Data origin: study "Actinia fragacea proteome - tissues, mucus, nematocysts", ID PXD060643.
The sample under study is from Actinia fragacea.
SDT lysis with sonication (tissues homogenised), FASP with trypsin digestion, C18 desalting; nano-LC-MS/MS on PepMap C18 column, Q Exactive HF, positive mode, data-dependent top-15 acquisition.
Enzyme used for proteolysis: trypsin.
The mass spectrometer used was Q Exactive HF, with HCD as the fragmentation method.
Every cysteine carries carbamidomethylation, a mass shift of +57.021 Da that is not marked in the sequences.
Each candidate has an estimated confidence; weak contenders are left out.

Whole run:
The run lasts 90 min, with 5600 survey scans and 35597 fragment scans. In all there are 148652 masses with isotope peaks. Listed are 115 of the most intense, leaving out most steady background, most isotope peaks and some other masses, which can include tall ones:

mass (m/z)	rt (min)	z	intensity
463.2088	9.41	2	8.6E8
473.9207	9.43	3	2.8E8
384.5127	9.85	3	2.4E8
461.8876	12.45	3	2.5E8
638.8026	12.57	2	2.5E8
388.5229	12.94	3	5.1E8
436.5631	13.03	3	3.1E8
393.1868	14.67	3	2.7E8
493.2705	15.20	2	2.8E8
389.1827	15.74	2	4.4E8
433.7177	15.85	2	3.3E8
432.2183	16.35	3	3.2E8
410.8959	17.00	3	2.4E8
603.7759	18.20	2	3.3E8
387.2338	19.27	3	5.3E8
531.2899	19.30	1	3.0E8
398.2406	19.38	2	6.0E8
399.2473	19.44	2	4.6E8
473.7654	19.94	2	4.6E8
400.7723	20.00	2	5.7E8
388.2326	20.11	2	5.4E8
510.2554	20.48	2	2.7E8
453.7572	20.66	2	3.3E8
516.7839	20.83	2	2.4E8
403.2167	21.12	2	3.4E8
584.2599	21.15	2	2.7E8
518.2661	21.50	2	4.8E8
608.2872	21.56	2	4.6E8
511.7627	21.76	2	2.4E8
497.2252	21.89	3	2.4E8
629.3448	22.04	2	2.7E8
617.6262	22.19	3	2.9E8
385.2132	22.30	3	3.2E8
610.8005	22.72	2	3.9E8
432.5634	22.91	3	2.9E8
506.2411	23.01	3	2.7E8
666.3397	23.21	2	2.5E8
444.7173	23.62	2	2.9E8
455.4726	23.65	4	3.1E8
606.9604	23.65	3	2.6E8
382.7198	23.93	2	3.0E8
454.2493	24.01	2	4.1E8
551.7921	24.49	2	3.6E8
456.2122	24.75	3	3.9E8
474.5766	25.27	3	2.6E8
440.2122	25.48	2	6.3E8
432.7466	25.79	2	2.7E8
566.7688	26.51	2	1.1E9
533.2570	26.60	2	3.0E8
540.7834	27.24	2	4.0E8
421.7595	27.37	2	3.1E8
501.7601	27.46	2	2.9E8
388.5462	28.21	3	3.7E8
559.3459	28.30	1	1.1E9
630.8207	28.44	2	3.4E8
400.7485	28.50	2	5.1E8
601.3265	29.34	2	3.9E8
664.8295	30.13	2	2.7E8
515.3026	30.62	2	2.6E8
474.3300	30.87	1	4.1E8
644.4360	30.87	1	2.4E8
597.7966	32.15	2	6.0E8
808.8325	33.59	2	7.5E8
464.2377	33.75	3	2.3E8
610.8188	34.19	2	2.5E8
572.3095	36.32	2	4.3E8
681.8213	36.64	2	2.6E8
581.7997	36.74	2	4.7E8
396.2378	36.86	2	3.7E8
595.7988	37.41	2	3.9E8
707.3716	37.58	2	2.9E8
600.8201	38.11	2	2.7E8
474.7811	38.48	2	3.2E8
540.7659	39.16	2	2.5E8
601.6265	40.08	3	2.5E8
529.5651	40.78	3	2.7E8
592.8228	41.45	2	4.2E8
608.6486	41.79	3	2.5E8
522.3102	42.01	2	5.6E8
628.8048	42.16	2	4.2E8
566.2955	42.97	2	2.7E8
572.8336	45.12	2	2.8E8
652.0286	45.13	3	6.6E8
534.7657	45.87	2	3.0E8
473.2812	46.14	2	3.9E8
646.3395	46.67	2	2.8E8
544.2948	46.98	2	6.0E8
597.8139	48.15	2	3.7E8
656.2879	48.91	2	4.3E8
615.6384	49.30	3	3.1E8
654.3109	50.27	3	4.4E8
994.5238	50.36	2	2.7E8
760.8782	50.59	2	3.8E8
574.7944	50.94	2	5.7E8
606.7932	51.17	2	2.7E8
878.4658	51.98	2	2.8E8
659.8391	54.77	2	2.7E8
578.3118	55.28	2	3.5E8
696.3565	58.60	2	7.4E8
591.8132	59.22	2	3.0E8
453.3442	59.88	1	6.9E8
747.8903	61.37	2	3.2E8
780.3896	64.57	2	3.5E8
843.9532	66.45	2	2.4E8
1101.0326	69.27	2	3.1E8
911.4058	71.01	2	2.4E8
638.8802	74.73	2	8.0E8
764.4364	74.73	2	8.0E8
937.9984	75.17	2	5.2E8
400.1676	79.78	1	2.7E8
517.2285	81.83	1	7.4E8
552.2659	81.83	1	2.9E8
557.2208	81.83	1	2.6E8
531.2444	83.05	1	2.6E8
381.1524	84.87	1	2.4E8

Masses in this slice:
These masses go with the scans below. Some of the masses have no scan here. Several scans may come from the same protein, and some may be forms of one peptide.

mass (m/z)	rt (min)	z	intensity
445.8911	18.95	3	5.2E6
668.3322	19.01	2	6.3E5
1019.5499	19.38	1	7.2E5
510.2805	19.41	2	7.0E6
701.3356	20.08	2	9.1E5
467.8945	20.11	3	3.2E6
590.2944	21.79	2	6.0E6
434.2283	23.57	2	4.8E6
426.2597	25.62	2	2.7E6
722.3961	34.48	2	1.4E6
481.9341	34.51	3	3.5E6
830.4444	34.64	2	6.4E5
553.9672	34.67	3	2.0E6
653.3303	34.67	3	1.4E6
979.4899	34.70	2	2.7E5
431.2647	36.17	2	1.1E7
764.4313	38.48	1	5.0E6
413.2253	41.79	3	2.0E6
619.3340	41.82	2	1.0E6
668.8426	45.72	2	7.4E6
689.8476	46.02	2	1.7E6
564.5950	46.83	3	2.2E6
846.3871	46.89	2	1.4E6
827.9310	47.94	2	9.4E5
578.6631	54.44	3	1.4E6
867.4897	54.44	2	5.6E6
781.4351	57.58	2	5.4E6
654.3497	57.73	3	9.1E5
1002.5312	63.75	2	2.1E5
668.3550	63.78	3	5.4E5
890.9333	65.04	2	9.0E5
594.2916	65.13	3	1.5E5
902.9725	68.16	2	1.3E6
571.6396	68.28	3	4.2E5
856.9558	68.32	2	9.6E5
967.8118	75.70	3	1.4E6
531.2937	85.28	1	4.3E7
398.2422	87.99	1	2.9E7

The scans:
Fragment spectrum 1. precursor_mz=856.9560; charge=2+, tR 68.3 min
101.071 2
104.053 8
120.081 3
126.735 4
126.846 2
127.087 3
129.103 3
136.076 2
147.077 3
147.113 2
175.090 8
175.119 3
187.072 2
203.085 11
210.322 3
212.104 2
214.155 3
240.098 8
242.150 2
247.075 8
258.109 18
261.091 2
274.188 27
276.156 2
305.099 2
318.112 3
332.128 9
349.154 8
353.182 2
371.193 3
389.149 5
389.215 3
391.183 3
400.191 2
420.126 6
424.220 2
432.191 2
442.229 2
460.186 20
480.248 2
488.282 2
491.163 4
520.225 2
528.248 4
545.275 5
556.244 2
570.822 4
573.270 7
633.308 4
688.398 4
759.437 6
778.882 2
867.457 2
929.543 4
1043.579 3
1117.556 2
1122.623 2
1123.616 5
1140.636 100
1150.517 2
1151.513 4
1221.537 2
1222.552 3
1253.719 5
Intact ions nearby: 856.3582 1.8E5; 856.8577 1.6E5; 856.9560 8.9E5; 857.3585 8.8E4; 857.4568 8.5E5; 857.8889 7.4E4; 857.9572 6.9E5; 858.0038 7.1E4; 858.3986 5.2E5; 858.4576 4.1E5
Fragment ions:
y1 +R: 175.119
y2 +V: 274.188
y3 +D: 389.215
y4 +V: 488.282
y6 +SI: 688.398
y7 +A: 759.437
y9 +GL: 929.543
y10 +N: 1043.579
y11 +P: 1140.636
y11++: 570.822
y12 +I: 1253.719
b2 +AM: 203.085
b3 +E: 332.128
b4 +Q: 460.186
b5 +I: 573.270
y11-H2O: 1122.623
y11-NH3: 1123.616
b5-NH3: 556.244
a2: 175.090
a4: 432.191
a5: 545.275
internal PN: 212.104
internal QI-CO: 214.155
internal EQ-H2O: 240.098
internal QI: 242.150
internal EQ: 258.109
internal ME: 261.091
internal EQI-H2O: 353.182
internal EQI: 371.193
internal MEQ: 389.149
imm. Q: 101.071
imm. M: 104.053
Proposed sequence: AMEQIPNGLASIVDVR
P(correct): 99%
From: Protocadherin-like protein (LOC116305383, A0A6P8IZC5, Actinia tenebrosa)

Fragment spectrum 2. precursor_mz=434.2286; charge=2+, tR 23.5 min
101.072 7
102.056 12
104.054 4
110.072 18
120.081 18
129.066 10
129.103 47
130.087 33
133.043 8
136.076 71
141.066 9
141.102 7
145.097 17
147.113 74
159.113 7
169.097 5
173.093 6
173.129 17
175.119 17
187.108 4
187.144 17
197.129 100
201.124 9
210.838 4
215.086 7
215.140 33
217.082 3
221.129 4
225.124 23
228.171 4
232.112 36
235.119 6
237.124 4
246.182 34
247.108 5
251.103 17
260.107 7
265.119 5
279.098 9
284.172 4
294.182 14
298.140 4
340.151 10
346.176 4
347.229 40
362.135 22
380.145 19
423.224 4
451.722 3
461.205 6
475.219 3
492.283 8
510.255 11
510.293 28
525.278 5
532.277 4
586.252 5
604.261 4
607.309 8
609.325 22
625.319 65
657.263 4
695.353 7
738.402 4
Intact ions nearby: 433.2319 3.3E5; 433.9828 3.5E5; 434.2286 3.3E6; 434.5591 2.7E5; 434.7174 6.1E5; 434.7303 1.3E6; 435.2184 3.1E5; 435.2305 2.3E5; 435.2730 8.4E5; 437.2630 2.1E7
Fragment ions:
y1 +K: 147.113
y2 +V: 246.182
y3 +T: 347.229
y4 +Y: 510.293
y5 +D: 625.319
y6 +L: 738.402
y1-H2O: 129.103
y1-NH3: 130.087
y2-H2O: 228.171
y4-H2O: 492.283
y5-H2O: 607.309
b2-H2O: 225.124
b3-H2O: 340.151
b5-H2O: 604.261
a1: 102.056
a2: 215.140
internal TV-CO: 173.129
internal TV: 201.124
internal YT-CO: 237.124
internal YT-H2O: 247.108
internal DY-CO: 251.103
internal YT: 265.119
internal DY: 279.098
internal DYT-H2O: 362.135
internal DYT: 380.145
imm. Y: 136.076
Proposed sequence: ELDYTVK
P(correct): 99%
From: Protocadherin-like protein (LOC116305383, A0A6P8IZC5, Actinia tenebrosa)

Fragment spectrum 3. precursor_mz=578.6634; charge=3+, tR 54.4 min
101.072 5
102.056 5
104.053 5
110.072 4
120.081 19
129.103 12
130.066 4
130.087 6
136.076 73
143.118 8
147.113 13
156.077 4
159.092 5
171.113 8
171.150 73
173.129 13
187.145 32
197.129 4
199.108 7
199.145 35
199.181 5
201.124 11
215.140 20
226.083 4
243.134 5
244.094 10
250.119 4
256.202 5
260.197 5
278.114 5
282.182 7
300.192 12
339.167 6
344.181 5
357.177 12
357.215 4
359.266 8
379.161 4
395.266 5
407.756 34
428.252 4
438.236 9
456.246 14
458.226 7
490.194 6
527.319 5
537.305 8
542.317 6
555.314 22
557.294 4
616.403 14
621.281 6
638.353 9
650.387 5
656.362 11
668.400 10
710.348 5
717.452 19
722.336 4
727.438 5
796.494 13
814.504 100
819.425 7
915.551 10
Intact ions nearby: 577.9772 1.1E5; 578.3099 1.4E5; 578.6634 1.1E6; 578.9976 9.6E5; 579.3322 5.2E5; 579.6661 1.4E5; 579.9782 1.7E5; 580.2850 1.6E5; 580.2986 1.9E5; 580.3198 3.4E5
Fragment ions:
y1 +K: 147.113
y2 +I: 260.197
y3 +V: 359.266
y6 +GTV: 616.403
y7 +T: 717.452
y8 +P: 814.504
y8++: 407.756
y9 +T: 915.551
b2 +VV: 199.145
b3 +T: 300.192
b5 +IE: 542.317
b6 +N: 656.362
b7 +Y: 819.425
y1-H2O: 129.103
y1-NH3: 130.087
y8-H2O: 796.494
b3-H2O: 282.182
b4-H2O: 395.266
b6-H2O: 638.353
a2: 171.150
internal TP-CO: 171.113
internal VT-CO: 173.129
internal TI-CO: 187.145
internal TI-H2O: 197.129
internal TP: 199.108
internal VT: 201.124
internal TI: 215.140
internal EN-H2O: 226.083
internal IE: 243.134
internal EN: 244.094
internal NY-CO: 250.119
internal NY: 278.114
internal IEN-H2O: 339.167
internal TIE: 344.181
internal IEN: 357.177
internal GTVV: 357.215
internal NYT: 379.161
internal PTGTV: 456.246
internal TIEN: 458.226
internal PTGTVV: 555.314
imm. E: 102.056
imm. Y: 136.076
Proposed sequence: VVTIENYTPTGTVVIK
P(correct): 99%
From: Protocadherin-like protein (LOC116305383, A0A6P8IZC5, Actinia tenebrosa)

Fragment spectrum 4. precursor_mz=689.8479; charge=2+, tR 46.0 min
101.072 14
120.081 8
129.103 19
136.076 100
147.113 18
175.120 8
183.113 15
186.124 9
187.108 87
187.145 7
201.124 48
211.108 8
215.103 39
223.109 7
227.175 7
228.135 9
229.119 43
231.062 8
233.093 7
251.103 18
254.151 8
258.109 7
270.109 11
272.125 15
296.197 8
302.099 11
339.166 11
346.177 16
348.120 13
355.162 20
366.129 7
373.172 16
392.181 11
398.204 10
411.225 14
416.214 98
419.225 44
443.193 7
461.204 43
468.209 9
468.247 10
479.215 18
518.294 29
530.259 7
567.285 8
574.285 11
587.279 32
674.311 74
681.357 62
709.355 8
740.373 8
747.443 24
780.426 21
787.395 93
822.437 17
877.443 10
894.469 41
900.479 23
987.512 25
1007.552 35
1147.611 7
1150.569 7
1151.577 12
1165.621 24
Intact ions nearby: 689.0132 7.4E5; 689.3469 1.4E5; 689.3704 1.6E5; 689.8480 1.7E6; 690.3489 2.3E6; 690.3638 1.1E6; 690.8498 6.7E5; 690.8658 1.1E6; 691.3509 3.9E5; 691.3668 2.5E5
Fragment ions:
y1 +K: 147.113
y4 +PGD: 416.214
y5 +N: 530.259
y6 +G: 587.279
y7 +S: 674.311
y8 +I: 787.395
y9 +I: 900.479
y10 +S: 987.512
y11 +Y: 1150.569
b2 +LD: 229.119
b3 +Y: 392.181
b4 +S: 479.215
y1-H2O: 129.103
y4-H2O: 398.204
b2-H2O: 211.108
b4-H2O: 461.204
b5-H2O: 574.285
a2: 201.124
internal YS-CO: 223.109
internal II: 227.175
internal YS-H2O: 233.093
internal YS: 251.103
internal PGD: 270.109
internal DYS-H2O: 348.120
internal DYS: 366.129
imm. Y: 136.076
Proposed sequence: LDYSIISGNPGDK
P(correct): 99%
From: Protocadherin-like protein (LOC116305383, A0A6P8IZC5, Actinia tenebrosa)

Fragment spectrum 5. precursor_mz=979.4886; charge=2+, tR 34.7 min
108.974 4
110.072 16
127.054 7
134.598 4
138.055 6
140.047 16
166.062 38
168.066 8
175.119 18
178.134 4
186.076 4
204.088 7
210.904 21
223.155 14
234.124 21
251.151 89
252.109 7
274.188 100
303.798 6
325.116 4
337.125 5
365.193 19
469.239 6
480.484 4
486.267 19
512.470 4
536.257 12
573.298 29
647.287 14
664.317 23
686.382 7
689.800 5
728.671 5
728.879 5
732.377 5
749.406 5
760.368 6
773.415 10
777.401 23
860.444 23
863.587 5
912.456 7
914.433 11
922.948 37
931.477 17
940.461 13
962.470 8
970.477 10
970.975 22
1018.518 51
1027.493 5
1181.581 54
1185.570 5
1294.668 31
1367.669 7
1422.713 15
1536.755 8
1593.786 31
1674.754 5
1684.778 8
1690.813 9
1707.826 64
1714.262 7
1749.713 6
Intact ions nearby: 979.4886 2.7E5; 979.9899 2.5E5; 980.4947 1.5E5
Fragment ions:
y1 +R: 175.119
y2 +V: 274.188
y4 +PD: 486.267
y5 +S: 573.298
y6 +L: 686.382
y7 +S: 773.415
y8 +S: 860.444
y9 +A: 931.477
y10 +S: 1018.518
y11 +Y: 1181.581
y12 +L: 1294.668
y13 +Q: 1422.713
y14 +N: 1536.755
y15 +G: 1593.786
y16 +N: 1707.826
y17++ +H: 922.948
b2 +IH: 251.151
b3 +N: 365.193
b5 +GN: 536.257
b6 +Q: 664.317
b7 +L: 777.401
b8 +Y: 940.461
b9 +S: 1027.493
b11 +AS: 1185.570
b16: 1684.778
y4-NH3: 469.239
y16-NH3: 1690.813
y17-NH3++: 914.433
b6-NH3: 647.287
b7-NH3: 760.368
b13-H2O: 1367.669
a2: 223.155
a7: 749.406
prec-H2O++: 970.477
prec-NH3++: 970.975
internal HN: 252.109
imm. H: 110.072
Proposed sequence: IHNGNQLYSASSLSPDVR
P(correct): 99%
From: Protocadherin-like protein (LOC116305383, A0A6P8IZC5, Actinia tenebrosa)

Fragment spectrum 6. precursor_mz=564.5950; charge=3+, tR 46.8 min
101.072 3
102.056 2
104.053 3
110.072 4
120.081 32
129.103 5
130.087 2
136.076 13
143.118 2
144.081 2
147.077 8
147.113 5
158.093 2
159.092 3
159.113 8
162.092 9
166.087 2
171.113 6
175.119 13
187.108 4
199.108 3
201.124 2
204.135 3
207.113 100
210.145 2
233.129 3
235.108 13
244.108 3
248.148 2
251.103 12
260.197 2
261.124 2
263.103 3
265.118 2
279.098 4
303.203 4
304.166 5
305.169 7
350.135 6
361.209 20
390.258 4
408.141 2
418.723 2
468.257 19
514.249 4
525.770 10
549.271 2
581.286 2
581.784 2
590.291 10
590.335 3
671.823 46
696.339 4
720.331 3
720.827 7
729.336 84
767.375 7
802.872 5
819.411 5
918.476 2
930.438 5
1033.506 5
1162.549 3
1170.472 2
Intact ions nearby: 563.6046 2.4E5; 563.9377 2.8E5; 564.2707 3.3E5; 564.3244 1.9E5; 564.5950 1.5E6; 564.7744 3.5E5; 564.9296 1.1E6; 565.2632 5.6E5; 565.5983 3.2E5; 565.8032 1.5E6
Fragment ions:
y1 +R: 175.119
y5++: 361.209
y6++ +D: 418.723
y7++ +V: 468.257
y8++ +D: 525.770
y9++ +E: 590.291
y10++ +Y: 671.823
y11++ +D: 729.336
y12++ +F: 802.872
b2 +SF: 235.108
b3 +D: 350.135
y1-NH3: 158.093
y6-NH3: 819.411
y7-NH3: 918.476
y8-NH3: 1033.506
y9-NH3: 1162.549
y9-H2O++: 581.286
y9-NH3++: 581.784
y11-H2O++: 720.331
y11-NH3++: 720.827
a2: 207.113
internal DY-CO: 251.103
internal FD: 263.103
internal DY: 279.098
internal DYE: 408.141
imm. E: 102.056
imm. F: 120.081
imm. Y: 136.076
Proposed sequence: SFDYEDVDRYNLR
P(correct): 99%
From: Protocadherin-like protein (LOC116305383, A0A6P8IZC5, Actinia tenebrosa)

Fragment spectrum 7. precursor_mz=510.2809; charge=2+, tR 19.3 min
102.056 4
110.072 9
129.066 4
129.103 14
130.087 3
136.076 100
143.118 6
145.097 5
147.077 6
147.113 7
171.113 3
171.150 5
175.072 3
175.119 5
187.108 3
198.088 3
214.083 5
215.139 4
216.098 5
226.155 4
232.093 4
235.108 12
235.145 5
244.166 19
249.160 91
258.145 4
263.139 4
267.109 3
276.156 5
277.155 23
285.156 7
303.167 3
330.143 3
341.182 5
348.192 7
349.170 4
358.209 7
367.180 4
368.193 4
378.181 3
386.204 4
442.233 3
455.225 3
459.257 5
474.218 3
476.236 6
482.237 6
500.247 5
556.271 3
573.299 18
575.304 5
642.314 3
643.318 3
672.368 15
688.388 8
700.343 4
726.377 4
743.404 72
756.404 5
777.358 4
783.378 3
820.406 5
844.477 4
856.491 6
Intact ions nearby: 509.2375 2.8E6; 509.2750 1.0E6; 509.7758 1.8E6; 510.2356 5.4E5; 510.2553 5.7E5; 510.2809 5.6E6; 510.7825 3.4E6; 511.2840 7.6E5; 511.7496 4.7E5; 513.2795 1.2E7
Fragment ions:
y1 +K: 147.113
y2 +P: 244.166
y3 +N: 358.209
y4 +T: 459.257
y5 +N: 573.299
y6 +V: 672.368
y7 +A: 743.404
y8 +I: 856.491
b2 +YI: 277.155
b3 +A: 348.192
y1-H2O: 129.103
y1-NH3: 130.087
y2-H2O: 226.155
y3-NH3: 341.182
y4-NH3: 442.233
y5-NH3: 556.271
y7-NH3: 726.377
a2: 249.160
internal AV-CO: 143.118
internal AV: 171.113
internal NT-H2O: 198.088
internal NT: 216.098
internal AVN: 285.156
internal NTN: 330.143
internal AVNT: 386.204
imm. Y: 136.076
Proposed sequence: YIAVNTNPK
P(correct): 99%
From: Protocadherin-like protein (LOC116305383, A0A6P8IZC5, Actinia tenebrosa)

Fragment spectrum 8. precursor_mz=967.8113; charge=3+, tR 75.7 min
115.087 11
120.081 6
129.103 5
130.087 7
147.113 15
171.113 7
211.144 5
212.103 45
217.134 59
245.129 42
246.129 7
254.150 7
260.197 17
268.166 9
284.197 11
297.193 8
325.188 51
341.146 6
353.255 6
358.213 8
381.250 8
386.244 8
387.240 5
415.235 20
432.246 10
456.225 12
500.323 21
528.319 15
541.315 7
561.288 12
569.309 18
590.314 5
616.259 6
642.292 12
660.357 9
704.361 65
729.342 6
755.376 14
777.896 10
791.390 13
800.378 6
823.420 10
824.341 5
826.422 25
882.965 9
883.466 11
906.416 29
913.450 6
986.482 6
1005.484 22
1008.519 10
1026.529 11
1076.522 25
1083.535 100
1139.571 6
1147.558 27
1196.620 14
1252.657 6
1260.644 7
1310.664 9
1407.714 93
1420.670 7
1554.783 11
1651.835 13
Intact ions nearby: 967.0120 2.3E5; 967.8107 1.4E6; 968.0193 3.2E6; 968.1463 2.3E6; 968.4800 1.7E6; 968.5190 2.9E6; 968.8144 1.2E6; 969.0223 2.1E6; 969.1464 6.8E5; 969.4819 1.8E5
Fragment ions:
y1 +K: 147.113
y5: 590.314
y6 +N: 704.361
y7 +S: 791.390
y8 +D: 906.416
y9 +V: 1005.484
y10 +A: 1076.522
y11 +A: 1147.558
y12 +I: 1260.644
y13 +C: 1420.670
b9: 913.450
b10 +I: 1026.529
y1-H2O: 129.103
y1-NH3: 130.087
y18-NH3++: 986.482
b3-H2O: 254.150
b10-H2O: 1008.519
internal GII: 284.197
internal IPN: 325.188
internal PEN: 341.146
internal GIIP: 381.250
internal MGII: 415.235
internal PNLM: 456.225
internal PNLMC: 616.259
internal PENMGI: 642.292
internal PNLMCI: 729.342
Proposed sequence: ATVPENMGIIPNLMCIAAVDSNSQEVK
P(correct): 90%
From: Protocadherin-like protein (LOC116305383, A0A6P8IZC5, Actinia tenebrosa)

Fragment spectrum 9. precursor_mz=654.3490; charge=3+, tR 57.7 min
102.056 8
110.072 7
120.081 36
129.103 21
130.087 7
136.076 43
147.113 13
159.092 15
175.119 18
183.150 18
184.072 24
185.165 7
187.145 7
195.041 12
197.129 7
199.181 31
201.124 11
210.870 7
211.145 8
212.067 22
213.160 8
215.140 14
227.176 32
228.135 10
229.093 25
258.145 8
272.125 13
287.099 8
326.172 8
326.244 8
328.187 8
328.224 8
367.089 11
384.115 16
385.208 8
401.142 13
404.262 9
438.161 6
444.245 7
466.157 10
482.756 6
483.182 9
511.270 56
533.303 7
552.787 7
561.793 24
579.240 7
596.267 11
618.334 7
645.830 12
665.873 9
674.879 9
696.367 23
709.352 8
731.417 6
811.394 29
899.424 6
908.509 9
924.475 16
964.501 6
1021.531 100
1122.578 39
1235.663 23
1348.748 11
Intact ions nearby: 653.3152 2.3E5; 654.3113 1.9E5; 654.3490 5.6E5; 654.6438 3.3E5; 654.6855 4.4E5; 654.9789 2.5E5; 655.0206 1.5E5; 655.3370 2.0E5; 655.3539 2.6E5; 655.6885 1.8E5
Fragment ions:
y1 +R: 175.119
y3 +TK: 404.262
y4 +E: 533.303
y5 +Y: 696.367
y6 +D: 811.394
y7 +L: 924.475
y8 +P: 1021.531
y8++: 511.270
y9 +T: 1122.578
y9++: 561.793
y10 +L: 1235.663
y10++: 618.334
y11 +L: 1348.748
y11++: 674.879
y12++ +I: 731.417
b2 +NN: 229.093
b4 +GD: 401.142
y9-H2O++: 552.787
y11-H2O++: 665.873
b2-NH3: 212.067
b4-NH3: 384.115
b5-NH3: 483.182
b6-NH3: 596.267
b7-NH3: 709.352
internal PL-CO: 183.150
internal VI-CO: 185.165
internal LT-CO: 187.145
internal LT-H2O: 197.129
internal IL-CO: 199.181
internal PL: 211.145
internal VI: 213.160
internal LT: 215.140
internal IL: 227.176
internal GDV: 272.125
internal NGD: 287.099
internal PLD: 326.172
internal VIL: 326.244
internal DVI: 328.187
internal LLT: 328.224
internal GDVI: 385.208
imm. E: 102.056
imm. Y: 136.076
Proposed sequence: NNGDVILLTPLDYETKR
P(correct): 99%
From: Protocadherin-like protein (LOC116305383, A0A6P8IZC5, Actinia tenebrosa)

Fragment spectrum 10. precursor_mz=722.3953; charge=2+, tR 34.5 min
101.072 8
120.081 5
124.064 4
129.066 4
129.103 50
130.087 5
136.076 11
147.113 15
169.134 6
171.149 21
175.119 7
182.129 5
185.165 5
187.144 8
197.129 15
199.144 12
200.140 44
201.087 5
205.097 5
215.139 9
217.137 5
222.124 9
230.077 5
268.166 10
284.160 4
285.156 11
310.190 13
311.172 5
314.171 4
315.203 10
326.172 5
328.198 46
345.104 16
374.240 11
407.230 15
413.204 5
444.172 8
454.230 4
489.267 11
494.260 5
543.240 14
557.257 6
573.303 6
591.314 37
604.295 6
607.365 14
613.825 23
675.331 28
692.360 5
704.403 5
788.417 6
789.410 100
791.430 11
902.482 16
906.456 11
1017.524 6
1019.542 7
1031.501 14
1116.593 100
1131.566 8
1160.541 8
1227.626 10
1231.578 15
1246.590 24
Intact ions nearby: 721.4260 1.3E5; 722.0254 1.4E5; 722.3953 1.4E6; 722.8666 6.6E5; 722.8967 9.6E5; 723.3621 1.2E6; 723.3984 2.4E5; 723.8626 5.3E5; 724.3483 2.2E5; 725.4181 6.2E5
Fragment ions:
y1 +K: 147.113
y3 +PY: 407.230
y4 +S: 494.260
y5 +P: 591.314
y6 +L: 704.403
y7 +S: 791.430
y8 +D: 906.456
y9 +L: 1019.542
y10 +P: 1116.593
b2 +AK: 200.140
b3 +Q: 328.198
y1-H2O: 129.103
y1-NH3: 130.087
y5-H2O: 573.303
y11-NH3: 1227.626
y11-H2O++: 613.825
b2-H2O: 182.129
b3-H2O: 310.190
b3-NH3: 311.172
internal PLD: 326.172
internal PLDS: 413.204
internal QPLD: 454.230
imm. Q: 101.072
imm. Y: 136.076
Proposed sequence: AKQPLDSLPSPYK
P(correct): 99%
From: Protocadherin-like protein (LOC116305383, A0A6P8IZC5, Actinia tenebrosa)

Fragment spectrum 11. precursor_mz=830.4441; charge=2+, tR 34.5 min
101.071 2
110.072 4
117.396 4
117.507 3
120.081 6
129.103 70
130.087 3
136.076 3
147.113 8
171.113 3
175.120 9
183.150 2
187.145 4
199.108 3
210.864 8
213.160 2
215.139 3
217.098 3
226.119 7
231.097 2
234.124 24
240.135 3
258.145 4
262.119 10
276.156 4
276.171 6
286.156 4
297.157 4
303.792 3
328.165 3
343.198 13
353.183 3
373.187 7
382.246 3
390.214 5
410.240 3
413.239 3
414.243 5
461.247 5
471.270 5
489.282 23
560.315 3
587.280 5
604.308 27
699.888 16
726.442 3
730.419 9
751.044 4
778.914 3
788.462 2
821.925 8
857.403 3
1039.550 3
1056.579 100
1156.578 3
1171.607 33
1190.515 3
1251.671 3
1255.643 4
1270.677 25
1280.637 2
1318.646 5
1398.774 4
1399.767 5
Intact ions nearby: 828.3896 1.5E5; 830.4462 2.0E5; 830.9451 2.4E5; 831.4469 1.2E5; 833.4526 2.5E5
Fragment ions:
y1 +R: 175.120
y4 +NTA: 461.247
y5 +V: 560.315
y7 +GI: 730.419
y10 +PQT: 1056.579
y11 +D: 1171.607
y12 +V: 1270.677
y13 +K: 1398.774
y13++: 699.888
b2 +NF: 262.119
b3 +K: 390.214
b4 +V: 489.282
b5 +D: 604.308
y10-NH3: 1039.550
b3-NH3: 373.187
b4-H2O: 471.270
b5-NH3: 587.280
a2: 234.124
prec-NH3++: 821.925
internal GI: 171.113
internal IV: 213.160
internal PQ: 226.119
internal FK: 276.171
internal KVD: 343.198
imm. Q: 101.071
imm. F: 120.081
y13 isotope: 1399.767
Proposed sequence: NFKVDPQTGIVNTAR
P(correct): 99%
From: Protocadherin-like protein (LOC116305383, A0A6P8IZC5, Actinia tenebrosa)

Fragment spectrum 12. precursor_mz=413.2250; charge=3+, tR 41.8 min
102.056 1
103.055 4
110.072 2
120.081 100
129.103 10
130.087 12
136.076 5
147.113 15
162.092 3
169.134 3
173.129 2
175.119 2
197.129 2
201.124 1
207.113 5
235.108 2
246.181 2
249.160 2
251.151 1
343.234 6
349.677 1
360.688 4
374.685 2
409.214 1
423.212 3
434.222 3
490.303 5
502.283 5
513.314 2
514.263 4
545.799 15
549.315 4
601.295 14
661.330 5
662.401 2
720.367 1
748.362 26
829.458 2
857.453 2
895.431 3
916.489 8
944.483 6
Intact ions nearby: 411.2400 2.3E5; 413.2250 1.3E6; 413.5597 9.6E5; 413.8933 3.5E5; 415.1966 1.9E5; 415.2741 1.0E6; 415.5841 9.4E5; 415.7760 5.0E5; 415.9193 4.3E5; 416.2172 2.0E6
Fragment ions:
y1 +K: 147.113
y2 +V: 246.181
y3 +P: 343.234
y4 +F: 490.303
y8++: 502.283
y9++ +S: 545.799
b2 +FS: 235.108
b6: 748.362
b6++: 374.685
b7 +F: 895.431
y1-H2O: 129.103
y1-NH3: 130.087
a2: 207.113
a6: 720.367
internal PV-CO: 169.134
internal SI-CO: 173.129
internal PV: 197.129
internal SI: 201.124
internal IRED: 514.263
imm. E: 102.056
imm. F: 120.081
Proposed sequence: FSIREDFPVK
P(correct): 99%
From: Protocadherin-like protein (LOC116305383, A0A6P8IZC5, Actinia tenebrosa)

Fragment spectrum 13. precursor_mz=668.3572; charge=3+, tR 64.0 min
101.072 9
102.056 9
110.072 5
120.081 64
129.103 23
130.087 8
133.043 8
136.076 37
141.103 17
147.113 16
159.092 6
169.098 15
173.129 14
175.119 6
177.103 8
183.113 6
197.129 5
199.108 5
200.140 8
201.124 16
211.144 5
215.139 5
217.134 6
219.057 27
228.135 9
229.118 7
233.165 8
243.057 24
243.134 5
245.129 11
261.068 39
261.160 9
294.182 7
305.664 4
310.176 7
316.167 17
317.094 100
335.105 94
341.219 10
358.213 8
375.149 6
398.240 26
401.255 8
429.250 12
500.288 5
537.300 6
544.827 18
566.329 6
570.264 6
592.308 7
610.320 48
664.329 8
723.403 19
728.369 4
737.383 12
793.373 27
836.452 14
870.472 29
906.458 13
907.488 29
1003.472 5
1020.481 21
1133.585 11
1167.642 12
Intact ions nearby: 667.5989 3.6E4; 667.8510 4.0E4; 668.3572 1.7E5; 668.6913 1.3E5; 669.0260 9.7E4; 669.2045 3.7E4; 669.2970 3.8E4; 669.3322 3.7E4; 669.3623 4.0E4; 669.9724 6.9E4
Fragment ions:
y1 +K: 147.113
y3 +PP: 341.219
y4 +G: 398.240
y6 +PD: 610.320
y6++: 305.664
y7 +L: 723.403
y8 +F: 870.472
b6: 664.329
b7 +E: 793.373
b8 +I: 906.458
b10 +NI: 1133.585
y1-H2O: 129.103
y1-NH3: 130.087
y6-H2O: 592.308
b2-NH3: 169.098
b9-NH3: 1003.472
b13-NH3++: 737.383
internal FLP: 358.213
imm. E: 102.056
imm. F: 120.081
imm. Y: 136.076
Proposed sequence: KGYTDVEINIFLPDGPPK
P(correct): 99%
From: Protocadherin-like protein (LOC116305383, A0A6P8IZC5, Actinia tenebrosa)

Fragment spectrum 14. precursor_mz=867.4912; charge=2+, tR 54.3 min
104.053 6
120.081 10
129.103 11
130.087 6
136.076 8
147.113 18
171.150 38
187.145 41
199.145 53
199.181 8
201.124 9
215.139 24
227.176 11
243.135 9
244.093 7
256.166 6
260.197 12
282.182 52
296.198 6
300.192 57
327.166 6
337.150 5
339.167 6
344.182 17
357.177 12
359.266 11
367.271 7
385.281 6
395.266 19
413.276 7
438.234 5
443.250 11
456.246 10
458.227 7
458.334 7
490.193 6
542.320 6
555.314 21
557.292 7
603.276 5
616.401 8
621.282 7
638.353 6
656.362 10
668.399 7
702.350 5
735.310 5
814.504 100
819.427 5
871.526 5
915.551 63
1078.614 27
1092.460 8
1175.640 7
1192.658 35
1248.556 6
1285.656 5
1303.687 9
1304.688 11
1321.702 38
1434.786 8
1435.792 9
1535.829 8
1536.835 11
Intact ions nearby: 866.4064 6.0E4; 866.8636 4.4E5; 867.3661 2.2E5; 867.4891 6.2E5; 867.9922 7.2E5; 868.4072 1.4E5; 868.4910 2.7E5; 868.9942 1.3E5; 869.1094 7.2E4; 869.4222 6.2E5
The same neutral mass as scan 3, at another charge and at about the same time. The peaks in common include scan 3's b6, b7, y1, y2, y3, y6, y8 and y9.
Fragment ions:
y1 +K: 147.113
y2 +I: 260.197
y3 +V: 359.266
y4 +V: 458.334
y6 +GT: 616.401
y8 +PT: 814.504
y9 +T: 915.551
y10 +Y: 1078.614
y11 +N: 1192.658
y12 +E: 1321.702
y13 +I: 1434.786
y14 +T: 1535.829
b2 +VV: 199.145
b3 +T: 300.192
b4 +I: 413.276
b5 +E: 542.320
b6 +N: 656.362
b7 +Y: 819.427
y1-H2O: 129.103
y1-NH3: 130.087
y11-NH3: 1175.640
y12-H2O: 1303.687
b3-H2O: 282.182
b4-H2O: 395.266
b6-H2O: 638.353
a2: 171.150
a4: 385.281
internal TI-CO: 187.145
internal VT: 201.124
internal TI: 215.139
internal IE: 243.135
internal EN: 244.093
internal IEN-H2O: 339.167
internal TIE: 344.182
internal IEN: 357.177
internal VTIE: 443.250
internal PTGTV: 456.246
internal TIEN: 458.227
internal PTGTVV: 555.314
imm. Y: 136.076
y12-H2O isotope: 1304.688
y13 isotope: 1435.792
y14 isotope: 1536.835
Proposed sequence: VVTIENYTPTGTVVIK
P(correct): 99%
From: Protocadherin-like protein (LOC116305383, A0A6P8IZC5, Actinia tenebrosa)

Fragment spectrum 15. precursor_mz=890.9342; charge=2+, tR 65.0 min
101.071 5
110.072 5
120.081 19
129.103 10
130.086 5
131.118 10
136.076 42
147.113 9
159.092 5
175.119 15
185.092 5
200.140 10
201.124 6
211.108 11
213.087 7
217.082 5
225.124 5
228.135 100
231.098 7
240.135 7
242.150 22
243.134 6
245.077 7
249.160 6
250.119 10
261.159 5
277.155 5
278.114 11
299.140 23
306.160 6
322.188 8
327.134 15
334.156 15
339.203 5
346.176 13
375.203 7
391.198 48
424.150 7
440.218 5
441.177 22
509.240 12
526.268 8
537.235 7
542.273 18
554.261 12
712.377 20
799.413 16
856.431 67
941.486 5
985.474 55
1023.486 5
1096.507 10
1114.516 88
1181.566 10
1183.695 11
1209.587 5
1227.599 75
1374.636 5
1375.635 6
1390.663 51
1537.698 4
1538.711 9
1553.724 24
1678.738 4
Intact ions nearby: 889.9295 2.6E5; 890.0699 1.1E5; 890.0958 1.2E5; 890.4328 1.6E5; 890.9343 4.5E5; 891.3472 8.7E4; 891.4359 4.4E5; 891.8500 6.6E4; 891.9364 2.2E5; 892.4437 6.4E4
Fragment ions:
y1 +R: 175.119
y2 +F: 322.188
y4 +GY: 542.273
y6 +GL: 712.377
y7 +S: 799.413
y8 +G: 856.431
y9 +E: 985.474
y10 +E: 1114.516
y11 +L: 1227.599
y12 +Y: 1390.663
y13 +Y: 1553.724
b2 +IN: 228.135
b3 +Y: 391.198
b4 +Y: 554.261
y10-H2O: 1096.507
y11-H2O: 1209.587
b2-NH3: 211.108
b4-NH3: 537.235
a2: 200.140
a4: 526.268
internal LE-H2O: 225.124
internal LE: 243.134
internal YL-CO: 249.160
internal NY-CO: 250.119
internal YL: 277.155
internal NY: 278.114
internal YY-CO: 299.140
internal YY: 327.134
internal YYL: 440.218
internal NYY: 441.177
imm. F: 120.081
imm. Y: 136.076
Proposed sequence: INYYLEEGSGLGYFR
P(correct): 99%
From: Protocadherin-like protein (LOC116305383, A0A6P8IZC5, Actinia tenebrosa)

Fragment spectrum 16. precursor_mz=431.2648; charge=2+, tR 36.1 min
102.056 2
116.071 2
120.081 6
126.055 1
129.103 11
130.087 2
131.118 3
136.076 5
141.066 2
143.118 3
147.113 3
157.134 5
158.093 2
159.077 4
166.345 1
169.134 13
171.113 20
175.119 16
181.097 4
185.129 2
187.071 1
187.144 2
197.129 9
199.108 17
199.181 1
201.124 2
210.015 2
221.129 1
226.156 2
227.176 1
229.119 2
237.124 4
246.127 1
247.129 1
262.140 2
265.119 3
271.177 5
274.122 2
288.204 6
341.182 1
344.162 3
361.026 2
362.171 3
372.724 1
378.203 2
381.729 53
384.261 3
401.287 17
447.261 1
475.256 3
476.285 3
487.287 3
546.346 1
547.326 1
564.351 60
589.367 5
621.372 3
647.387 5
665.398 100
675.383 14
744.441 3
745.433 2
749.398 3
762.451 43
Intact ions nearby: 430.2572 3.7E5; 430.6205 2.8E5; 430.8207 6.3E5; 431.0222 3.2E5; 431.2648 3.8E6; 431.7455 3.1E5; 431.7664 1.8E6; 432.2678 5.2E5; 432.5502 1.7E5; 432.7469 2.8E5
Fragment ions:
y1 +R: 175.119
y2 +L: 288.204
y3 +L: 401.287
y4 +Y: 564.351
y5 +T: 665.398
y6 +P: 762.451
y6++: 381.729
b2 +VP: 197.129
y1-NH3: 158.093
y2-NH3: 271.177
y3-NH3: 384.261
y4-NH3: 547.326
y5-H2O: 647.387
y6-H2O: 744.441
y6-H2O++: 372.724
a2: 169.134
internal PT-CO: 171.113
internal PT-H2O: 181.097
internal PT: 199.108
internal LL-CO: 199.181
internal LL: 227.176
internal TY-CO: 237.124
internal TY: 265.119
internal PTY-H2O: 344.162
internal PTY: 362.171
internal TYL: 378.203
internal PTYL: 475.256
imm. Y: 136.076
Proposed sequence: VPTYLLR
P(correct): 98%
From: Protocadherin-like protein (LOC116305383, A0A6P8IZC5, Actinia tenebrosa)

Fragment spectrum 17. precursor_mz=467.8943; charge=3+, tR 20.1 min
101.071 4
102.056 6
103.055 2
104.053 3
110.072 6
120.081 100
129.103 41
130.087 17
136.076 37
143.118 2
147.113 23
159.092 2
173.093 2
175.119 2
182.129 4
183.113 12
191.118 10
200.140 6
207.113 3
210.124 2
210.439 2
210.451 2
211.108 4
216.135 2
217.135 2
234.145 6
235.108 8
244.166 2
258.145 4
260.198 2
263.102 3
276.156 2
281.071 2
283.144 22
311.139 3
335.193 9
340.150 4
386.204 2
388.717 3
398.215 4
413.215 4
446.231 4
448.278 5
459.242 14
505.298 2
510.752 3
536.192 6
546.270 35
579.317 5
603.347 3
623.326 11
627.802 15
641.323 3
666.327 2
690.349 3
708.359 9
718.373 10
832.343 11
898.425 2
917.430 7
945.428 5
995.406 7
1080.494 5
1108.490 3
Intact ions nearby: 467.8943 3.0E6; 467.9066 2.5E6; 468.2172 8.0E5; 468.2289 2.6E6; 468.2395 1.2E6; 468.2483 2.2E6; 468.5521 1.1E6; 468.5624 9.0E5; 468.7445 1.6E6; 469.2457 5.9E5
Fragment ions:
y1 +K: 147.113
y2 +I: 260.198
y5 +TSG: 505.298
y7++ +RD: 388.717
y8++ +D: 446.231
y9++ +E: 510.752
y10++ +A: 546.270
y11++ +Y: 627.802
b2 +FY: 311.139
y1-H2O: 129.103
y1-NH3: 130.087
a2: 283.144
internal YA-CO: 207.113
internal YA: 235.108
internal SGI: 258.145
imm. E: 102.056
imm. F: 120.081
imm. Y: 136.076
Proposed sequence: FYAEDRDTSGIK
P(correct): 99%
From: Protocadherin-like protein (LOC116305383, A0A6P8IZC5, Actinia tenebrosa)

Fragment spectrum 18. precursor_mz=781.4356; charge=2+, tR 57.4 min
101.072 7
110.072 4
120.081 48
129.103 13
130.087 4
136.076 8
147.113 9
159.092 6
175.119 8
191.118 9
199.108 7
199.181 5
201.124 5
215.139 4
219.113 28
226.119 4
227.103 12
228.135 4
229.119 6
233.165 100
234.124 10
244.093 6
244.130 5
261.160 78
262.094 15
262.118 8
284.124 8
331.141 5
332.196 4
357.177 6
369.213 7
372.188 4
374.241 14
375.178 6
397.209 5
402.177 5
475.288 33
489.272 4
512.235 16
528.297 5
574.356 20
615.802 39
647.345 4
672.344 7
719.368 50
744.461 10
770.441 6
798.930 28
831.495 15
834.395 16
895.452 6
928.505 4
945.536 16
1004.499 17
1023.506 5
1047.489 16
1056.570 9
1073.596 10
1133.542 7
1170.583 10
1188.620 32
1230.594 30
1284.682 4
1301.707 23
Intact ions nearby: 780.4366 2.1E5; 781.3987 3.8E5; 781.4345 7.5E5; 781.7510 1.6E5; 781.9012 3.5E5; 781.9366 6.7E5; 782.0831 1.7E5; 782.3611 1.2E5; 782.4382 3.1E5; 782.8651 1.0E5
Fragment ions:
y1 +K: 147.113
y4 +TLN: 475.288
y5 +V: 574.356
y7 +GI: 744.461
y8 +S: 831.495
y9 +N: 945.536
y10 +Q: 1073.596
b2 +FI: 261.160
b3 +I: 374.241
b4 +D: 489.272
b11: 1188.620
b12 +L: 1301.707
y1-H2O: 129.103
y1-NH3: 130.087
y2-NH3: 244.130
y9-NH3: 928.505
y10-NH3: 1056.570
y10-H2O++: 528.297
b12-NH3: 1284.682
a2: 233.165
internal VT: 201.124
internal TL: 215.139
internal LN: 228.135
internal ID: 229.119
internal DQ: 244.093
internal IDQ: 357.177
internal NSGI: 372.188
imm. Q: 101.072
imm. F: 120.081
Proposed sequence: FIIDQNSGIVTLNK
P(correct): 99%
From: Protocadherin-like protein (LOC116305383, A0A6P8IZC5, Actinia tenebrosa)

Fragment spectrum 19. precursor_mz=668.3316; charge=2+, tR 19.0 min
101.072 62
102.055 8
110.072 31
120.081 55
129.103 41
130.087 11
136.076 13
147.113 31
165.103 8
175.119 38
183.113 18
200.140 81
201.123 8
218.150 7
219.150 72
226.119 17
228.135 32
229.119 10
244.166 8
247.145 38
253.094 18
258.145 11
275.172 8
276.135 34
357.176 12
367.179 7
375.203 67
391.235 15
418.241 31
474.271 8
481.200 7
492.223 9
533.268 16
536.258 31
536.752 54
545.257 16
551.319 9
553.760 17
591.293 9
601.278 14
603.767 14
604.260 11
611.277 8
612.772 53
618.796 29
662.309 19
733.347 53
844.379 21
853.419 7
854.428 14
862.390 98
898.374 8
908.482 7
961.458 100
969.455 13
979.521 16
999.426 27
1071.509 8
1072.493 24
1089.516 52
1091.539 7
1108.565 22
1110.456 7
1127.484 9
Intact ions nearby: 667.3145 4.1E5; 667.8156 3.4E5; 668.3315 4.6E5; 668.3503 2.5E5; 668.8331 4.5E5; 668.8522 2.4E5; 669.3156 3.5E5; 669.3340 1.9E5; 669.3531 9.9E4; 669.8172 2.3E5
Fragment ions:
y1 +R: 175.119
y3 +KD: 418.241
y4 +D: 533.268
y5 +E: 662.309
y6 +A: 733.347
y6++: 367.179
y7 +E: 862.390
y8 +V: 961.458
y9 +Q: 1089.516
y9++: 545.257
y10++ +F: 618.796
b2 +VF: 247.145
b3 +Q: 375.203
b4 +V: 474.271
y7-H2O: 844.379
y9-H2O: 1071.509
y9-NH3: 1072.493
y9-H2O++: 536.258
y9-NH3++: 536.752
a2: 219.150
internal QV-CO: 200.140
internal VE-CO: 201.123
internal QV: 228.135
internal VE: 229.119
internal FQ: 276.135
internal QVE: 357.176
imm. Q: 101.072
imm. E: 102.055
imm. F: 120.081
Proposed sequence: VFQVEAEDKDR
P(correct): 99%
From: Protocadherin-like protein (LOC116305383, A0A6P8IZC5, Actinia tenebrosa)

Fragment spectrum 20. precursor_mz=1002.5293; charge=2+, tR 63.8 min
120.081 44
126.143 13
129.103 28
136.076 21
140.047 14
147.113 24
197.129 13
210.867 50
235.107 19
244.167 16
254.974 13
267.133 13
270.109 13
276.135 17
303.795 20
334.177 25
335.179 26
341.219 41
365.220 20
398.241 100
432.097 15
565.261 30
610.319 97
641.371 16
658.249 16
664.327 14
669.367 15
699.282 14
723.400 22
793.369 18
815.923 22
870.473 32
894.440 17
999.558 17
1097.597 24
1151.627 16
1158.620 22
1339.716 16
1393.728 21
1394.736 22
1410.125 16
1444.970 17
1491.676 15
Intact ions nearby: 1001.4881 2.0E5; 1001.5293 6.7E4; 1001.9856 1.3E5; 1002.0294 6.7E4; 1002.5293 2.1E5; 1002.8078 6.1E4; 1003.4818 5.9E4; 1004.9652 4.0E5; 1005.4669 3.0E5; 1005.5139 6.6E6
Fragment ions:
y1 +K: 147.113
y2 +P: 244.167
y3 +P: 341.219
y4 +G: 398.241
y6 +PD: 610.319
y7 +L: 723.400
y8 +F: 870.473
y10 +NI: 1097.597
y12 +EI: 1339.716
b5: 565.261
b6 +V: 664.327
b7 +E: 793.369
b12: 1393.728
y1-H2O: 129.103
internal PDG: 270.109
imm. F: 120.081
imm. Y: 136.076
b12 isotope: 1394.736
Proposed sequence: KGYTDVEINIFLPDGPPK at M+1
P(correct): 99%
From: Protocadherin-like protein (LOC116305383, A0A6P8IZC5, Actinia tenebrosa)

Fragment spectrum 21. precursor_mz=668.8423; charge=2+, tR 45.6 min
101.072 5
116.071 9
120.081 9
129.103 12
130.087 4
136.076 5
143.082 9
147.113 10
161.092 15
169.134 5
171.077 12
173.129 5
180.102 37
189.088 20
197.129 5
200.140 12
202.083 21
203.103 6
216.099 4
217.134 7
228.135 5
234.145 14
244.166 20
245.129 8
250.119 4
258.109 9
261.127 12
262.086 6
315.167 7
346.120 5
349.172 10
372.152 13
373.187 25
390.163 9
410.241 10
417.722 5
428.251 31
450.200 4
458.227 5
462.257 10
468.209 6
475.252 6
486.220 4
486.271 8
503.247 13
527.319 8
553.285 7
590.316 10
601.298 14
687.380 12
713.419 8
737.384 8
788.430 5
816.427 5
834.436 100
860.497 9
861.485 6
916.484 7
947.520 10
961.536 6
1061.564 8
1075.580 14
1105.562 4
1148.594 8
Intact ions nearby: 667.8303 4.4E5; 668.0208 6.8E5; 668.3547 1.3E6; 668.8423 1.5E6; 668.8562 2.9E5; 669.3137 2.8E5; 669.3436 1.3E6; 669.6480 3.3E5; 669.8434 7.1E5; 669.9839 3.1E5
Fragment ions:
y1 +K: 147.113
y2 +S: 234.145
y3 +D: 349.172
y4 +I: 462.257
y5 +Q: 590.316
y6 +F: 737.384
y7 +P: 834.436
y7++: 417.722
y8 +L: 947.520
y9 +N: 1061.564
y10 +S: 1148.594
b2 +ST: 189.088
b4 +SN: 390.163
b5 +L: 503.247
y1-H2O: 129.103
y1-NH3: 130.087
y7-H2O: 816.427
b2-H2O: 171.077
b3-H2O: 258.109
b4-H2O: 372.152
b5-NH3: 486.220
a2: 161.092
a5: 475.252
internal NL-CO: 200.140
internal SN: 202.083
internal PF-CO: 217.134
internal NL: 228.135
internal PF: 245.129
internal SNL: 315.167
internal PFQ: 373.187
internal LPFQ: 486.271
internal PFQID: 601.298
imm. Q: 101.072
imm. F: 120.081
Proposed sequence: STSNLPFQIDSK
P(correct): 99%
From: Protocadherin-like protein (LOC116305383, A0A6P8IZC5, Actinia tenebrosa)
Probably mixed in: IM[Oxidation]NTFSVVPSPK (2+, m/z 668.35): y2 244.166, b2 261.127, y4 428.251, y5 527.319, y7 713.419, y9 961.536, y10 1075.580

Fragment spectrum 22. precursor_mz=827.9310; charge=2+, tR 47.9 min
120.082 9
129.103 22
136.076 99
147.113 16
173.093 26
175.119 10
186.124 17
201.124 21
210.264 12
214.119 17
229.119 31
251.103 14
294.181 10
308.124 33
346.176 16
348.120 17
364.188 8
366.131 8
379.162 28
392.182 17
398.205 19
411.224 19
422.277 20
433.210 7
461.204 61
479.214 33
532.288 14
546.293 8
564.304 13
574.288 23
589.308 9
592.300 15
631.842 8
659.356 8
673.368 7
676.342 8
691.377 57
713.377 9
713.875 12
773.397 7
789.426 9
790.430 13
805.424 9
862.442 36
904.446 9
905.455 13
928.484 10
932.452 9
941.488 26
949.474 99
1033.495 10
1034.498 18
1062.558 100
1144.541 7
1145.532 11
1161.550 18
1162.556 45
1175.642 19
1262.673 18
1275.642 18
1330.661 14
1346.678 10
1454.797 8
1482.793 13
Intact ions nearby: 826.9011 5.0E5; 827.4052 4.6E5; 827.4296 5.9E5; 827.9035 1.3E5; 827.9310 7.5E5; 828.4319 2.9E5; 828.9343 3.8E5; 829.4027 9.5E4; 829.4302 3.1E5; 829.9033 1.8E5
Fragment ions:
y1 +K: 147.113
y2 +F: 294.181
y3 +K: 422.277
y6 +PGD: 691.377
y7 +N: 805.424
y8 +G: 862.442
y9 +S: 949.474
y10 +I: 1062.558
y11 +I: 1175.642
y12 +S: 1262.673
y12++: 631.842
y13++ +Y: 713.377
b2 +LD: 229.119
b3 +Y: 392.182
b4 +S: 479.214
b5 +I: 592.300
y1-H2O: 129.103
y6-H2O: 673.368
y9-NH3: 932.452
b4-H2O: 461.204
b5-H2O: 574.288
a2: 201.124
a3: 364.188
a5: 564.304
internal YS: 251.103
internal DYS-H2O: 348.120
internal DYS: 366.131
internal PGDK: 398.205
imm. F: 120.082
imm. Y: 136.076
y13++ isotope: 713.875
Proposed sequence: LDYSIISGNPGDKFK at M+1
P(correct): 99%
From: Protocadherin-like protein (LOC116305383, A0A6P8IZC5, Actinia tenebrosa)

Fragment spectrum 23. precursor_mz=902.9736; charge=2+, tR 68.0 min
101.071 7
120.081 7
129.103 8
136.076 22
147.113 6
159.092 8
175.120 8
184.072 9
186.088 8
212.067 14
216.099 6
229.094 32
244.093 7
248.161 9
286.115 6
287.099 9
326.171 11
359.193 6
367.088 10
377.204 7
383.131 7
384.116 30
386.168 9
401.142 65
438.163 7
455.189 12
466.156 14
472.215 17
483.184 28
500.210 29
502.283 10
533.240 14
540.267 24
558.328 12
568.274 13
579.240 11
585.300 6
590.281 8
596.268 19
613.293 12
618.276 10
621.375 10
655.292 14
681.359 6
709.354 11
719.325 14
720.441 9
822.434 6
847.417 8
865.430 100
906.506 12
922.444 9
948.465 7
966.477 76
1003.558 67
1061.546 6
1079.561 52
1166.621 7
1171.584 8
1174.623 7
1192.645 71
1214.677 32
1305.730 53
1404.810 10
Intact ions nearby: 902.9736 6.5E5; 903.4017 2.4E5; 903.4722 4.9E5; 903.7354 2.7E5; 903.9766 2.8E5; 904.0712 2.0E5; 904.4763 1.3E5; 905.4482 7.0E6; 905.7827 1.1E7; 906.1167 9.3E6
Against scan 9, this peptide measures about 156.09 Da lighter. The peaks in common include that scan's b2 and b4. Shifted by that mass: scan 9's y4 to 377.204 (y3 here), y5 to 540.267 (y4 here), y6 to 655.292 (y5 here), y8 to 865.430 (y7 here), y9 to 966.477 (y8 here).
Fragment ions:
y1 +K: 147.113
y2 +T: 248.161
y3 +E: 377.204
y4 +Y: 540.267
y5 +D: 655.292
y7 +PL: 865.430
y8 +T: 966.477
y9 +L: 1079.561
y10 +L: 1192.645
y11 +I: 1305.730
y12 +V: 1404.810
b2 +NN: 229.094
b3 +G: 286.115
b4 +D: 401.142
b5 +V: 500.210
b6 +I: 613.293
y1-H2O: 129.103
y3-H2O: 359.193
y7-H2O: 847.417
y8-H2O: 948.465
y9-H2O: 1061.546
b2-NH3: 212.067
b4-H2O: 383.131
b4-NH3: 384.116
b5-NH3: 483.184
b6-NH3: 596.268
b7-NH3: 709.354
b8-NH3: 822.434
a5: 472.215
a6: 585.300
internal NGD: 287.099
internal PLD: 326.171
internal NGDV: 386.168
internal PLDYE: 618.276
internal PLDYET: 719.325
imm. Y: 136.076
Proposed sequence: NNGDVILLTPLDYETK
P(correct): 99%
From: Protocadherin-like protein (LOC116305383, A0A6P8IZC5, Actinia tenebrosa)

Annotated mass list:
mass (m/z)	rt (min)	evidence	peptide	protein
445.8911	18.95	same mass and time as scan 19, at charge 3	VFQVEAEDKDR	Protocadherin-like protein (A0A6P8IZC5)
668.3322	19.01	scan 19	VFQVEAEDKDR	Protocadherin-like protein (A0A6P8IZC5)
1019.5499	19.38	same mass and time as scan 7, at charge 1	YIAVNTNPK	Protocadherin-like protein (A0A6P8IZC5)
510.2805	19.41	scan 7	YIAVNTNPK	Protocadherin-like protein (A0A6P8IZC5)
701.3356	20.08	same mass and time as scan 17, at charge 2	FYAEDRDTSGIK	Protocadherin-like protein (A0A6P8IZC5)
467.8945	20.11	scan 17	FYAEDRDTSGIK	Protocadherin-like protein (A0A6P8IZC5)
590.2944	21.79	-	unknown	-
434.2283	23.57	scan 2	ELDYTVK	Protocadherin-like protein (A0A6P8IZC5)
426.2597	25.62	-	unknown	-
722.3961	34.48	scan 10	AKQPLDSLPSPYK	Protocadherin-like protein (A0A6P8IZC5)
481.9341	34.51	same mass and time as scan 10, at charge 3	AKQPLDSLPSPYK	Protocadherin-like protein (A0A6P8IZC5)
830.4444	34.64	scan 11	NFKVDPQTGIVNTAR	Protocadherin-like protein (A0A6P8IZC5)
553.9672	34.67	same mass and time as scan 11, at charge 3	NFKVDPQTGIVNTAR	Protocadherin-like protein (A0A6P8IZC5)
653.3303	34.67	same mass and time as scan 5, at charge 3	IHNGNQLYSASSLSPDVR	Protocadherin-like protein (A0A6P8IZC5)
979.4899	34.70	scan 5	IHNGNQLYSASSLSPDVR	Protocadherin-like protein (A0A6P8IZC5)
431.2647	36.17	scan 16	VPTYLLR	Protocadherin-like protein (A0A6P8IZC5)
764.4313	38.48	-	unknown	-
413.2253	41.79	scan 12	FSIREDFPVK	Protocadherin-like protein (A0A6P8IZC5)
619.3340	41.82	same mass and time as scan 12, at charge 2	FSIREDFPVK	Protocadherin-like protein (A0A6P8IZC5)
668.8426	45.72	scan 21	STSNLPFQIDSK	Protocadherin-like protein (A0A6P8IZC5)
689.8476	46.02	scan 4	LDYSIISGNPGDK	Protocadherin-like protein (A0A6P8IZC5)
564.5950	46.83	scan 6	SFDYEDVDRYNLR	Protocadherin-like protein (A0A6P8IZC5)
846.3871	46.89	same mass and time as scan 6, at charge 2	SFDYEDVDRYNLR	Protocadherin-like protein (A0A6P8IZC5)
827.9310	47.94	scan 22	LDYSIISGNPGDKFK at M+1	Protocadherin-like protein (A0A6P8IZC5)
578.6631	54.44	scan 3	VVTIENYTPTGTVVIK	Protocadherin-like protein (A0A6P8IZC5)
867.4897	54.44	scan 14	VVTIENYTPTGTVVIK	Protocadherin-like protein (A0A6P8IZC5)
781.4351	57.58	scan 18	FIIDQNSGIVTLNK	Protocadherin-like protein (A0A6P8IZC5)
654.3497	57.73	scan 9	NNGDVILLTPLDYETKR	Protocadherin-like protein (A0A6P8IZC5)
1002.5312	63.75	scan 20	KGYTDVEINIFLPDGPPK at M+1	Protocadherin-like protein (A0A6P8IZC5)
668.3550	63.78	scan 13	KGYTDVEINIFLPDGPPK	Protocadherin-like protein (A0A6P8IZC5)
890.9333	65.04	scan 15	INYYLEEGSGLGYFR	Protocadherin-like protein (A0A6P8IZC5)
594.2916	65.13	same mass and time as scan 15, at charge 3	INYYLEEGSGLGYFR	Protocadherin-like protein (A0A6P8IZC5)
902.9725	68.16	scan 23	NNGDVILLTPLDYETK	Protocadherin-like protein (A0A6P8IZC5)
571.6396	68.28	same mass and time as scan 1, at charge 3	AMEQIPNGLASIVDVR	Protocadherin-like protein (A0A6P8IZC5)
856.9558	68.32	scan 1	AMEQIPNGLASIVDVR	Protocadherin-like protein (A0A6P8IZC5)
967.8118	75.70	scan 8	ATVPENMGIIPNLMCIAAVDSNSQEVK	Protocadherin-like protein (A0A6P8IZC5)
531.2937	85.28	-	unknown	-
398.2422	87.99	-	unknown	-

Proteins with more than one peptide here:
- Scans 1, 2, 3, 4, 5, 6, 7, 8, 9, 10, 11, 12, 13, 14, 15, 16, 17, 18, 19, 20, 21, 22 and 23: 21 peptides of Protocadherin-like protein (LOC116305383, A0A6P8IZC5, Actinia tenebrosa). These scans cover residues 158-169, 307-313, 371-380, 410-423, 503-517, 617-631, 677-703, 728-740, 930-947, 1097-1112, 1135-1146, 1260-1266, 1486-1503, 1665-1677, 1750-1766, 1946-1960, 1988-2003, 2246-2256 and 2481-2489 of its 4373 residues.